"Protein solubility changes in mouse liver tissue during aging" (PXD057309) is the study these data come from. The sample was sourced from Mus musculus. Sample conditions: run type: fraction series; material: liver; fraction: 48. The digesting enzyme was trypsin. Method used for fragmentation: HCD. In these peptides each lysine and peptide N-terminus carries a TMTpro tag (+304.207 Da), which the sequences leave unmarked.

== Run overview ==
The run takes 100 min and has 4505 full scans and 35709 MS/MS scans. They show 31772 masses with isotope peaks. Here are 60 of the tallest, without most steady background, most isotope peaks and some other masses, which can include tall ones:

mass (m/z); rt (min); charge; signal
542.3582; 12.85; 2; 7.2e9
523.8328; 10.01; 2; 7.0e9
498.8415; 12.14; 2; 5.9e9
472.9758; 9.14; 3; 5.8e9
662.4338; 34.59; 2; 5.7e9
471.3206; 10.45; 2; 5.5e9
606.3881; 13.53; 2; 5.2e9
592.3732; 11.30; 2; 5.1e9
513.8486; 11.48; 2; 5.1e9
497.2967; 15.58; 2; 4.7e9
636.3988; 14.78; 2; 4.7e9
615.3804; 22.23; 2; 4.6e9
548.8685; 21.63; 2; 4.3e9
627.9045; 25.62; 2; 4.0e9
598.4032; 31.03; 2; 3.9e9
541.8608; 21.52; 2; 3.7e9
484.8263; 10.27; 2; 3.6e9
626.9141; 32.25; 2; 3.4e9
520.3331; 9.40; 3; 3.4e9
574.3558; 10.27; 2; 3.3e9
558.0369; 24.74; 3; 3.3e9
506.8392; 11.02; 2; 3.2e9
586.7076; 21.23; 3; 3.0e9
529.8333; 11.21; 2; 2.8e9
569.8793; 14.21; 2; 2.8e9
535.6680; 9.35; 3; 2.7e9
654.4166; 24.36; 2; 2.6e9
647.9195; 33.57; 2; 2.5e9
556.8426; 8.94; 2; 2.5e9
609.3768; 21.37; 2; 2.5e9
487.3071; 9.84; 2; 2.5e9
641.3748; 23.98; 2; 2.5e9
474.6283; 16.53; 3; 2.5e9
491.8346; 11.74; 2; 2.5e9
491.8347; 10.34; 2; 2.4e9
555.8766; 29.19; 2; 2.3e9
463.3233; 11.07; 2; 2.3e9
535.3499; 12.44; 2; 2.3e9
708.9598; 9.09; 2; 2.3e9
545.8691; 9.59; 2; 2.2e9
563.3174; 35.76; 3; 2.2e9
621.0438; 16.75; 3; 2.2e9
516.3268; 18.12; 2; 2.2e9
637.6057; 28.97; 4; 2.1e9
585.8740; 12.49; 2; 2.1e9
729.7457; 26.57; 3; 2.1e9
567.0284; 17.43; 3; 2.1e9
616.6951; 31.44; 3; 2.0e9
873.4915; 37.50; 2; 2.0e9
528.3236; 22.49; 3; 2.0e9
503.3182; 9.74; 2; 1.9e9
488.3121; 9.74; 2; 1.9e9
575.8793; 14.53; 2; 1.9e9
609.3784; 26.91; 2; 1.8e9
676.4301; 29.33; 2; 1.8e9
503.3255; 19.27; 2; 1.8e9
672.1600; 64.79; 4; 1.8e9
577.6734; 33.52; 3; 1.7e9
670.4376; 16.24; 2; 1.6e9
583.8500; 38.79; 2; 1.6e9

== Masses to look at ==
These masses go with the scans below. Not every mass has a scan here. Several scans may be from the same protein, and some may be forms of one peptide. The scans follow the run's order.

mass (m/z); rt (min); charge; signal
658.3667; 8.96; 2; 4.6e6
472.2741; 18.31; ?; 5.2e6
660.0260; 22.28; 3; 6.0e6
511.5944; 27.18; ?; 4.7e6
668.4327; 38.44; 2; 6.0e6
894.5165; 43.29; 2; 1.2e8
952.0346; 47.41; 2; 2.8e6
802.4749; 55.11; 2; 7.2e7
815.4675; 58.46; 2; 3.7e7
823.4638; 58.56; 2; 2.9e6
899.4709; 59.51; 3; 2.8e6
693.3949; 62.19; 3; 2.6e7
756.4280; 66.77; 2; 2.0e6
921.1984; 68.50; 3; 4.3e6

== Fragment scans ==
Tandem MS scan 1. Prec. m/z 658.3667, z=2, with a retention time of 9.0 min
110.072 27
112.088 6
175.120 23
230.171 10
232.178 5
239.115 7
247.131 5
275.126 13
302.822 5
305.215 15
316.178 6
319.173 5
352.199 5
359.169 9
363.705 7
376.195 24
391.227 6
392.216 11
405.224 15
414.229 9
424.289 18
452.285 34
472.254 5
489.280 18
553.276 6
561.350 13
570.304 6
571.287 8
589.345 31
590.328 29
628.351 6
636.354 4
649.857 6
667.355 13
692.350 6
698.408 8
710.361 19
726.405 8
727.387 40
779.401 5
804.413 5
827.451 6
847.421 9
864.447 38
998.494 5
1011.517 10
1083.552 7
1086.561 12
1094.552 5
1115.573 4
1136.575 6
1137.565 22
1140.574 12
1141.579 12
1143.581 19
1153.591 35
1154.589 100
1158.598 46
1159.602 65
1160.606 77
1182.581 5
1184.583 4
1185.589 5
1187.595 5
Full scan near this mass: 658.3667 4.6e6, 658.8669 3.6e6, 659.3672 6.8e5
Proposed peptide: FHHTIGGSR (99%)
Protein: Large ribosomal subunit protein eL15 (Rpl15, Q9CZM2)
Fragment annotation:
mz,ion
110.072,immonium H
112.088,immonium R-NH3
175.120,y(1)
305.215,intact tag
319.173,y(3)
352.199,internal HTI
359.169,y(4)-NH3
376.195,y(4)
405.224,b(4)-H2O 2+
414.229,b(4) 2+
424.289,a(1)
452.285,b(1)
472.254,y(5)-NH3
489.280,y(5)
561.350,a(2)
589.345,b(2)
590.328,y(6)
649.857,precursor-NH3 2+
698.408,a(3)
710.361,y(7)-NH3
726.405,b(3)
727.387,y(7)
827.451,b(4)
847.421,y(8)-NH3
864.447,y(8)

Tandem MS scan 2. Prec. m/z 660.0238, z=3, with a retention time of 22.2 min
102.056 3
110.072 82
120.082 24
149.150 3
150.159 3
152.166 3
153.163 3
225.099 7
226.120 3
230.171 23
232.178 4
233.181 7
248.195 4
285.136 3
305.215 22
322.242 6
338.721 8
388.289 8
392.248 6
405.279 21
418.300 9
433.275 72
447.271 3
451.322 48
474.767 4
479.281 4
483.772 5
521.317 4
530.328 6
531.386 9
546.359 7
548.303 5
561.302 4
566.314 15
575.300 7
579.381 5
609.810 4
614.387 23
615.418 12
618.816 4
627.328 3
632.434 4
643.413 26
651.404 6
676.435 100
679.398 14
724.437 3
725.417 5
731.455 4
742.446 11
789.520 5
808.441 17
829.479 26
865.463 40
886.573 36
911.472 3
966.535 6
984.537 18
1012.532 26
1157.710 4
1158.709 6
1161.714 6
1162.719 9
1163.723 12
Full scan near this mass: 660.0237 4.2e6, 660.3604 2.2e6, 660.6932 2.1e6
Proposed peptide: SSSLEGFHSQYK (99%)
Protein: GRB2-associated-binding protein 1 (Gab1, Q9QYY0)
Fragment annotation:
mz,ion
102.056,immonium E
110.072,immonium H
120.082,immonium F
225.099,internal HS
285.136,internal FH
305.215,intact tag
392.248,b(1)
451.322,y(1)
474.767,y(5)-H2O 2+
479.281,b(2)
483.772,y(5) 2+
548.303,b(3)-H2O
566.314,b(3)
575.300,b(8) 2+
609.810,b(9)-H2O 2+
614.387,y(2)
618.816,b(9) 2+
651.404,a(4)
679.398,b(4)
724.437,y(3)-H2O
725.417,y(3)-NH3
742.446,y(3)
808.441,b(5)
829.479,y(4)
865.463,b(6)
966.535,y(5)
984.537,a(7)
1012.532,b(7)

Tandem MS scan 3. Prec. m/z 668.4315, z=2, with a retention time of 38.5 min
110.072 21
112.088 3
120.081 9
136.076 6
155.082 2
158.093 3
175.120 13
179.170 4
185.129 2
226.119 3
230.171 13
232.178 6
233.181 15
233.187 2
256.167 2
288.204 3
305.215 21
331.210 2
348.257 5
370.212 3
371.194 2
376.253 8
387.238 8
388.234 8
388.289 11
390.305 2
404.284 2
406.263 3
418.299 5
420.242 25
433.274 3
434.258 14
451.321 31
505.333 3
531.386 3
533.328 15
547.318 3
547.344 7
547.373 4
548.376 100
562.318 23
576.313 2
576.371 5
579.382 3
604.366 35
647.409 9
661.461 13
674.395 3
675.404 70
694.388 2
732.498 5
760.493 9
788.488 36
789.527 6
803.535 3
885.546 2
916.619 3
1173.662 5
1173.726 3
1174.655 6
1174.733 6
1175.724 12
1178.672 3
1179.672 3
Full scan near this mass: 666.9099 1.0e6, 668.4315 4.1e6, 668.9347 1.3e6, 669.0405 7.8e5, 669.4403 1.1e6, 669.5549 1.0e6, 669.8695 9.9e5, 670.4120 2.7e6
Proposed peptide: DLAAIPK (50%); DLAALPK (50%)
Leucine and isoleucine cannot be told apart here.
Protein: Dematin (Dmtn, Q9WV69) (or a close relative)
Fragment annotation for the first candidate:
mz,ion
185.129,internal LA
256.167,internal LAA
305.215,intact tag
420.242,b(1)
451.321,y(1)
505.333,a(2)
533.328,b(2)
548.376,y(2)
576.371,a(3)
604.366,b(3)
647.409,a(4)
661.461,y(3)
675.404,b(4)
732.498,y(4)
760.493,a(5)
788.488,b(5)
803.535,y(5)
885.546,b(6)
916.619,y(6)

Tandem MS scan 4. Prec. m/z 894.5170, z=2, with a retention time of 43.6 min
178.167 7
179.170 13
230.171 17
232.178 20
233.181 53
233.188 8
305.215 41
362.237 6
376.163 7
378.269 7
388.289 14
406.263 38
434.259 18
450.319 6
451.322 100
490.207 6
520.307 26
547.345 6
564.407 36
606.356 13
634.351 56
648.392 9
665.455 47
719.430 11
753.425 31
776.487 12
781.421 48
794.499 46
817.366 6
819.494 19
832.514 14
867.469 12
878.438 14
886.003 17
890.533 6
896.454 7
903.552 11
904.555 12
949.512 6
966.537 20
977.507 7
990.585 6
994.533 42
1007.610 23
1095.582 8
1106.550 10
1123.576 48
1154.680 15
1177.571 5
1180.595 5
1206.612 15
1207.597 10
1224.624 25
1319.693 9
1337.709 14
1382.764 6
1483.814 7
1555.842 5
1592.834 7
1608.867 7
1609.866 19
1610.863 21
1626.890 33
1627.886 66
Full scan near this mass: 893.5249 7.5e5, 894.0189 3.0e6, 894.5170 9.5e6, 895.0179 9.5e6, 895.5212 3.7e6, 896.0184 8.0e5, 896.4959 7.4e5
Proposed peptide: TNNFNVETLK (99%)
Protein: Glycogen [starch] synthase, liver (Gys2, Q8VCB3) (or a close relative)
Fragment annotation:
mz,ion
305.215,intact tag
376.163,internal NNF
378.269,a(1)
406.263,b(1)
451.322,y(1)
490.207,internal NNFN
520.307,b(2)
564.407,y(2)
606.356,a(3)
634.351,b(3)
665.455,y(3)
753.425,a(4)
776.487,y(4)-H2O
781.421,b(4)
794.499,y(4)
878.438,b(5)-NH3
886.003,precursor-NH3 2+
966.537,a(6)
977.507,b(6)-NH3
990.585,y(6)-NH3
994.533,b(6)
1007.610,y(6)
1095.582,a(7)
1106.550,b(7)-NH3
1123.576,b(7)
1154.680,y(7)
1206.612,b(8)-H2O
1207.597,b(8)-NH3
1224.624,b(8)
1319.693,b(9)-H2O
1337.709,b(9)
1382.764,y(9)

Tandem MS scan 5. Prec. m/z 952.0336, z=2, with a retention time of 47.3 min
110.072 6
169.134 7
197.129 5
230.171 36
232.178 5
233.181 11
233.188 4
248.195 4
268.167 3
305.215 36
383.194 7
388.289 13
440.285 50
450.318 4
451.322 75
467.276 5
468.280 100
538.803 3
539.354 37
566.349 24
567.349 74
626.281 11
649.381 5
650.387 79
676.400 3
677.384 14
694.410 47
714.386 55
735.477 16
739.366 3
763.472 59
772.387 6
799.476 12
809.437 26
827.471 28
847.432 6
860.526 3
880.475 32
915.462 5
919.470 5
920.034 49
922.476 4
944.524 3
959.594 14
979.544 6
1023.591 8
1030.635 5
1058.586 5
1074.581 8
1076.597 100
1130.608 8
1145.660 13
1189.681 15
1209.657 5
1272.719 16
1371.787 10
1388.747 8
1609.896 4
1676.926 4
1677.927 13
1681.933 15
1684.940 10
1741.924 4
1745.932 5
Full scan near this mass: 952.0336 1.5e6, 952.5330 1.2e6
Proposed peptide: YVM[+15.9949]LPVADQDK (99%)
Protein: Haptoglobin (Hp, Q61646)
Fragment annotation:
mz,ion
169.134,internal PV-CO
197.129,internal PV
268.167,internal PVA
305.215,intact tag
383.194,internal PVAD
440.285,a(1)
451.322,y(1)
468.280,b(1)
538.803,y(7) 2+
539.354,a(2)
566.349,y(2)
567.349,b(2)
626.281,internal PVADQD
650.387,b(3)-CH4SO
676.400,y(3)-H2O
677.384,y(3)-NH3
694.410,y(3)
714.386,b(3)
763.472,b(4)-CH4SO
799.476,a(4)
809.437,y(4)
827.471,b(4)
860.526,b(5)-CH4SO
880.475,y(5)
920.034,precursor-CH4SO 2+
959.594,b(6)-CH4SO
979.544,y(6)
1023.591,b(6)
1030.635,b(7)-CH4SO
1058.586,y(7)-H2O
1076.597,y(7)
1145.660,b(8)-CH4SO
1189.681,y(8)
1209.657,b(8)
1272.719,y(9)-CH4SO
1371.787,y(10)-CH4SO
1388.747,b(10)-CH4SO

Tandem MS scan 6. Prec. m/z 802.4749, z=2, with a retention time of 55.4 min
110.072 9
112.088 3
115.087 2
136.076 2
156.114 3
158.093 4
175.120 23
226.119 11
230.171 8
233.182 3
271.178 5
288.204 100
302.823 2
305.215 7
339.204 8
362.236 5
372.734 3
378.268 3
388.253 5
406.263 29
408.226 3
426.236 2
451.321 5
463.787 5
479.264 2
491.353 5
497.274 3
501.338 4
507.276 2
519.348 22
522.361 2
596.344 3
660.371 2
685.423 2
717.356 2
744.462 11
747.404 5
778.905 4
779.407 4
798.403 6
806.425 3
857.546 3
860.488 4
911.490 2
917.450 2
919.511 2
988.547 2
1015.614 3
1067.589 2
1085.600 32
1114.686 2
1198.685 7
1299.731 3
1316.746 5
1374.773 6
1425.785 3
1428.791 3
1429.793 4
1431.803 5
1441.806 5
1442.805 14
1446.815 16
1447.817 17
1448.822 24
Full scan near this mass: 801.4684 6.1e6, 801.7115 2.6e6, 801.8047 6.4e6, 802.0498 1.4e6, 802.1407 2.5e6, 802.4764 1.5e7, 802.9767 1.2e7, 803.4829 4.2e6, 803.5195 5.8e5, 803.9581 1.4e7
Proposed peptide: TLPQLSAVSDIR (99%)
Protein: D-glutamate cyclase, mitochondrial (Dglucy, Q8BH86)
Fragment annotation:
mz,ion
112.088,immonium R-NH3
158.093,y(1)-NH3
175.120,y(1)
226.119,internal PQ
271.178,y(2)-NH3
288.204,y(2)
305.215,intact tag
339.204,internal LPQ
378.268,a(1)
406.263,b(1)
426.236,internal PQLS
491.353,a(2)
497.274,internal PQLSA
501.338,b(2)-H2O
519.348,b(2)
596.344,internal PQLSAV
660.371,y(6)
744.462,b(4)
747.404,y(7)
857.546,b(5)
860.488,y(8)
988.547,y(9)
1015.614,b(7)
1067.589,y(10)-H2O
1085.600,y(10)
1114.686,b(8)
1198.685,y(11)
1316.746,b(10)

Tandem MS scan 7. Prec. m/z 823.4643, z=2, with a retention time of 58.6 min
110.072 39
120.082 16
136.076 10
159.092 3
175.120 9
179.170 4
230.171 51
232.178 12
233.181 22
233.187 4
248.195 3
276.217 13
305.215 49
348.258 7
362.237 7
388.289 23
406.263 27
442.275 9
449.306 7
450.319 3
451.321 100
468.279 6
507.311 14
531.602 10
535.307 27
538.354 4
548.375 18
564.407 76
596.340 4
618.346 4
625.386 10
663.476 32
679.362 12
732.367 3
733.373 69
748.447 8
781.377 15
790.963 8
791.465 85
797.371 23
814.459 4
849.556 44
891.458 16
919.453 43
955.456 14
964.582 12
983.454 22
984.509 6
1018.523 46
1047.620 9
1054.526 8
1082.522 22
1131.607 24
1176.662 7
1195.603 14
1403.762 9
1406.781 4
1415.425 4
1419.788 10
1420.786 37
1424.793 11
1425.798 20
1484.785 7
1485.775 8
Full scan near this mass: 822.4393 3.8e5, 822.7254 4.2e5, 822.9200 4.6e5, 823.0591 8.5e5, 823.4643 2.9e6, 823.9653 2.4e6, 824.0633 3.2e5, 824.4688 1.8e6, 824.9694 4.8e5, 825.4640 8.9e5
Proposed peptide: TEM[+15.9949]DWVLK (99%)
Protein: Heterogeneous nuclear ribonucleoprotein F (Hnrnpf, Q9Z2X1)
Fragment annotation:
mz,ion
159.092,immonium W
305.215,intact tag
406.263,b(1)
451.321,y(1)
507.311,a(2)
535.307,b(2)
564.407,y(2)
618.346,b(3)-CH4SO
663.476,y(3)
733.373,b(4)-CH4SO
791.465,precursor-CH4SO 2+
797.371,b(4)
814.459,precursor-H2O 2+
849.556,y(4)
919.453,b(5)-CH4SO
955.456,a(5)
964.582,y(5)
983.454,b(5)
1018.523,b(6)-CH4SO
1047.620,y(6)-CH4SO
1054.526,a(6)
1082.522,b(6)
1131.607,b(7)-CH4SO
1176.662,y(7)-CH4SO
1195.603,b(7)

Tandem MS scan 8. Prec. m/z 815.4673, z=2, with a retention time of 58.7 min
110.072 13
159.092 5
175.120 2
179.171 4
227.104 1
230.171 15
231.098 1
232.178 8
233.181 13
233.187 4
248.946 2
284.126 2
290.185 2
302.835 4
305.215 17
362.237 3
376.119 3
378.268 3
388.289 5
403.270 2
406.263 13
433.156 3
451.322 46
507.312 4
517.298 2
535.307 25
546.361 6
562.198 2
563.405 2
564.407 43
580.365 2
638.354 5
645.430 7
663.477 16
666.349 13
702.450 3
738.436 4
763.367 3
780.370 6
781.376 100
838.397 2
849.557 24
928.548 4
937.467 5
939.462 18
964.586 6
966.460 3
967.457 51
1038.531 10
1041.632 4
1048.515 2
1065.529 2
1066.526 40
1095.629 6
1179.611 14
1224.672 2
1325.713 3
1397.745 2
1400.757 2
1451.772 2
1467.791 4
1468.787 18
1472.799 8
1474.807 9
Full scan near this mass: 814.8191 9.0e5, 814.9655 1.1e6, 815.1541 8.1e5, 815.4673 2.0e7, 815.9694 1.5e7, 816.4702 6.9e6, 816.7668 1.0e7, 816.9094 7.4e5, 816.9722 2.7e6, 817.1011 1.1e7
Compared with scan 7, this peptide measures about 15.99 Da lighter. Shared peaks include that scan's b(1), b(2), y(1), y(2), y(3), y(4) and y(5). Shifted by that mass: that scan's b(4) to 781.376, b(5) to 967.457, b(6) to 1066.526, b(7) to 1179.611.
Proposed peptide: TEMDWVLK (99%)
Protein: Heterogeneous nuclear ribonucleoprotein F (Hnrnpf, Q9Z2X1)
Fragment annotation:
mz,ion
159.092,immonium W
305.215,intact tag
376.119,internal EMD
378.268,a(1)
406.263,b(1)
433.156,internal MDW
451.322,y(1)
507.312,a(2)
517.298,b(2)-H2O
535.307,b(2)
562.198,internal EMDW
564.407,y(2)
638.354,a(3)
663.477,y(3)
666.349,b(3)
763.367,b(4)-H2O
781.376,b(4)
849.557,y(4)
939.462,a(5)
964.586,y(5)
967.457,b(5)
1038.531,a(6)
1048.515,b(6)-H2O
1066.526,b(6)
1095.629,y(6)
1179.611,b(7)
1224.672,y(7)

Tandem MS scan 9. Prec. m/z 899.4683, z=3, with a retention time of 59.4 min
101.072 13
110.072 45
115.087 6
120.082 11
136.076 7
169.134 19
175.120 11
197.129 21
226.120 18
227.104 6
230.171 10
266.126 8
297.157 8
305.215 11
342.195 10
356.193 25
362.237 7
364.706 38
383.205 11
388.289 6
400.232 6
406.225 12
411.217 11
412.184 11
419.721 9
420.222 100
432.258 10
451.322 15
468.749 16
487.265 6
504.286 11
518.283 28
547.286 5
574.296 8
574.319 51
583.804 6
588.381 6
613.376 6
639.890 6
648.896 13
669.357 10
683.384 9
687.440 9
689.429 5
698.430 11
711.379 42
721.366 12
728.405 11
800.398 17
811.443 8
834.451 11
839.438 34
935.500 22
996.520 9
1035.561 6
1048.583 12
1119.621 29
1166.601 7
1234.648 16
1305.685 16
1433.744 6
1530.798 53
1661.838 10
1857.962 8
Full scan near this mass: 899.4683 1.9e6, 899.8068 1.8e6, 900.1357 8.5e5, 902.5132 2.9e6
Proposed peptide: GPDHQPVMPQADALTLFSSPQR (99%)
Protein: Zinc finger CCCH-type antiviral protein 1 (Zc3hav1, Q3UPF5)
Fragment annotation:
mz,ion
101.072,immonium Q
110.072,immonium H
120.082,immonium F
169.134,internal PV-CO
175.120,y(1)
197.129,internal PV
226.120,internal QP
266.126,internal HQ
297.157,internal PQA
305.215,intact tag
356.193,b(4) 2+
362.237,b(1)
383.205,y(3)-NH3
400.232,y(3)
411.217,b(5)-H2O 2+
412.184,internal PQAD
420.222,b(5) 2+
468.749,b(6) 2+
487.265,y(4)
518.283,b(7) 2+
574.296,y(5)
574.319,b(3)
583.804,b(8) 2+
683.384,a(4)
711.379,b(4)
721.366,y(6)
811.443,a(5)
834.451,y(7)
839.438,b(5)
935.500,y(8)
1035.561,b(7)
1048.583,y(9)
1119.621,y(10)
1166.601,b(8)
1234.648,y(11)
1305.685,y(12)
1433.744,y(13)
1530.798,y(14)
1661.838,y(15)
1857.962,y(17)

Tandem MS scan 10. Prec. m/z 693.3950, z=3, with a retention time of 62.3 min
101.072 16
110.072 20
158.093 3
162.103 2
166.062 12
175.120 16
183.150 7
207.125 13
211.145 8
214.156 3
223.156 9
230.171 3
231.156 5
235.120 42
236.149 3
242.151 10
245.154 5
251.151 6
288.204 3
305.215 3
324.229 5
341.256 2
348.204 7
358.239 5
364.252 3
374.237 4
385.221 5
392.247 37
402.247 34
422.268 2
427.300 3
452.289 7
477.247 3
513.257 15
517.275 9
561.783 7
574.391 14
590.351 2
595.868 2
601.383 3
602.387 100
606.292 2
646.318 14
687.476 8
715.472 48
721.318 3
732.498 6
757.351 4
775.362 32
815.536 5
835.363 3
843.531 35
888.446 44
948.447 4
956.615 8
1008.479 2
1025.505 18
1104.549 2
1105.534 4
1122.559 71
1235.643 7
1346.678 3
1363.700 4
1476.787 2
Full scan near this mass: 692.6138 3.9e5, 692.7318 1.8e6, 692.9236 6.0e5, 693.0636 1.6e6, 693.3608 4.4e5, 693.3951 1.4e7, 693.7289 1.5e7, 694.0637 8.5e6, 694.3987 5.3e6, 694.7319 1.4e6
Proposed peptide: SPLLQLPHIEEDNLR (99%)
Protein: Translocation protein SEC63 homolog (Sec63, Q8VHE0)
Fragment annotation:
mz,ion
101.072,immonium Q
110.072,immonium H
158.093,y(1)-NH3
175.120,y(1)
183.150,internal PL-CO
207.125,internal PH-CO
211.145,internal PL
214.156,internal LQ-CO
223.156,internal HI-CO
235.120,internal PH
242.151,internal LQ
251.151,internal HI
288.204,y(2)
305.215,intact tag
324.229,internal PLL
348.204,internal LPH
364.252,a(1)
385.221,y(3)-NH3
392.247,b(1)
402.247,y(3)
452.289,internal PLLQ
477.247,internal PHIE
513.257,y(8) 2+
517.275,y(4)
561.783,y(9) 2+
574.391,a(3)
595.868,b(8) 2+
602.387,b(3)
606.292,internal PHIEE
646.318,y(5)
687.476,a(4)
715.472,b(4)
721.318,internal PHIEED
757.351,y(6)-H2O
775.362,y(6)
815.536,a(5)
843.531,b(5)
888.446,y(7)
956.615,b(6)
1008.479,y(8)-NH3
1025.505,y(8)
1104.549,y(9)-H2O
1105.534,y(9)-NH3
1122.559,y(9)
1235.643,y(10)
1346.678,y(11)-NH3
1363.700,y(11)
1476.787,y(12)

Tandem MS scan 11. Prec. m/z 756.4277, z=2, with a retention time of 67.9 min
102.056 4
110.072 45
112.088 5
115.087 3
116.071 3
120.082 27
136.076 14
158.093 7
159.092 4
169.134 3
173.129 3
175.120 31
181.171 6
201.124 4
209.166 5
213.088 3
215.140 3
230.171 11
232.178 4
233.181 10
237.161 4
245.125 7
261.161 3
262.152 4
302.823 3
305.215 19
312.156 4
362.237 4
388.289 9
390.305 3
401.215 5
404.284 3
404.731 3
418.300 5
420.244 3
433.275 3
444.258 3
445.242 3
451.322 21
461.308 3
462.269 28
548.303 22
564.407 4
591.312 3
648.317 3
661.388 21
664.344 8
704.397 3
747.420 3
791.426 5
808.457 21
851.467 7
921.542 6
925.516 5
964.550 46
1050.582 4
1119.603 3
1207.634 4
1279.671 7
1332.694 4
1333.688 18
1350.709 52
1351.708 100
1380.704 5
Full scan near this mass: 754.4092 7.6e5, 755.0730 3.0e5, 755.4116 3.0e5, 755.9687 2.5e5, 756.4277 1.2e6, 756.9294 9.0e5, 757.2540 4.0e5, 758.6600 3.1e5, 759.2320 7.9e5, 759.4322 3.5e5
Proposed peptide: GADIFLESLSR (99%)
Protein: Glycogen [starch] synthase, liver (Gys2, Q8VCB3)
Fragment annotation:
mz,ion
102.056,immonium E
112.088,immonium R-NH3
120.082,immonium F
158.093,y(1)-NH3
175.120,y(1)
245.125,y(2)-NH3
262.152,y(2)
305.215,intact tag
362.237,b(1)
433.275,b(2)
444.258,y(4)-H2O
445.242,y(4)-NH3
462.269,y(4)
548.303,b(3)
591.312,y(5)
661.388,b(4)
704.397,y(6)
747.420,precursor-H2O 2+
808.457,b(5)
851.467,y(7)
921.542,b(6)
964.550,y(8)
1050.582,b(7)
1119.603,b(8)-H2O

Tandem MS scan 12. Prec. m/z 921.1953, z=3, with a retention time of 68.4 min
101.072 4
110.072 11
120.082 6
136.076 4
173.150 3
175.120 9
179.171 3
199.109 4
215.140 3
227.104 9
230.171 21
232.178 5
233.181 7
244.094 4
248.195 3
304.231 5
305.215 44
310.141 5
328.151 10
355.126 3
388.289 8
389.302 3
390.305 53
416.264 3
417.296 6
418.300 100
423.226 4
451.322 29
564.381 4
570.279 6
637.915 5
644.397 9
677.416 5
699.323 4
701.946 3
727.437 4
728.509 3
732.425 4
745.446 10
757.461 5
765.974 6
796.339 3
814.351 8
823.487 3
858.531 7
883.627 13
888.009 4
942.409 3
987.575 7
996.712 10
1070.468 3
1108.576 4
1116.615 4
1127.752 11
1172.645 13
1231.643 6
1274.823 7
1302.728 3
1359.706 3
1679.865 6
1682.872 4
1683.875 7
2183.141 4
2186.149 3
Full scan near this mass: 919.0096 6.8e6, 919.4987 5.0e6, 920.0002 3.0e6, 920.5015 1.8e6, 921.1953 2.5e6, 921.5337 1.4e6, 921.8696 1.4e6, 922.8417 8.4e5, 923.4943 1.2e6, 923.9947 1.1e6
Proposed peptide: IPETLEEDQQFMLKK (99%)
Protein: Translocation protein SEC63 homolog (Sec63, Q8VHE0)
Fragment annotation:
mz,ion
101.072,immonium Q
120.082,immonium F
199.109,internal PE-CO
215.140,internal TL
227.104,internal PE
244.094,internal DQ
305.215,intact tag
310.141,internal PET-H2O
328.151,internal PET
390.305,a(1)
418.300,b(1)
451.322,y(1)
564.381,y(4) 2+
570.279,internal PETLE
637.915,y(5) 2+
644.397,b(3)
699.323,internal PETLEE
701.946,y(6) 2+
727.437,b(4)-H2O
745.446,b(4)
757.461,y(7)-NH3 2+
765.974,y(7) 2+
823.487,y(8) 2+
858.531,b(5)
883.627,y(2)
888.009,y(9) 2+
987.575,b(6)
996.712,y(3)
1116.615,b(7)
1127.752,y(4)
1172.645,y(14) 2+
1231.643,b(8)
1274.823,y(5)
1359.706,b(9)

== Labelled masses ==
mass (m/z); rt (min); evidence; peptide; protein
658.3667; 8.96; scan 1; FHHTIGGSR; Rpl15
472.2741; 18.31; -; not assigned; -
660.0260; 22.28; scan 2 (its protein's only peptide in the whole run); SSSLEGFHSQYK; Gab1 (rests on one peptide)
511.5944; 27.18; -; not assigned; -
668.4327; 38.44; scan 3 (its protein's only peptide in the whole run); DLAAIPK (I or L uncertain); Dmtn (or a close relative) (rests on one peptide)
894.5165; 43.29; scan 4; TNNFNVETLK; Gys2 (or a close relative)
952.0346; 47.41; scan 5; YVM[+15.9949]LPVADQDK; Hp
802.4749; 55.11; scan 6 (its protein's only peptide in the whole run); TLPQLSAVSDIR; Dglucy (rests on one peptide)
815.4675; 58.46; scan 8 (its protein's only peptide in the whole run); TEMDWVLK; Hnrnpf (rests on one peptide)
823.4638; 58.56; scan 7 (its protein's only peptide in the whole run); TEM[+15.9949]DWVLK; Hnrnpf (rests on one peptide)
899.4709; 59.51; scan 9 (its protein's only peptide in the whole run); GPDHQPVMPQADALTLFSSPQR; Zc3hav1 (rests on one peptide)
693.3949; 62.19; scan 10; SPLLQLPHIEEDNLR; Sec63
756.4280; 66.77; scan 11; GADIFLESLSR; Gys2
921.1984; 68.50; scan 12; IPETLEEDQQFMLKK; Sec63

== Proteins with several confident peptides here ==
- Scans 4 and 11: 2 peptides of Glycogen [starch] synthase, liver (Gys2, Q8VCB3). These scans cover residues 338-348 and 372-381 of its 704 residues. 1 of the peptides could also come from a close relative.
- Scans 10 and 12: 2 peptides of Translocation protein SEC63 homolog (Sec63, Q8VHE0). These scans cover residues 314-328 and 382-396 of its 760 residues.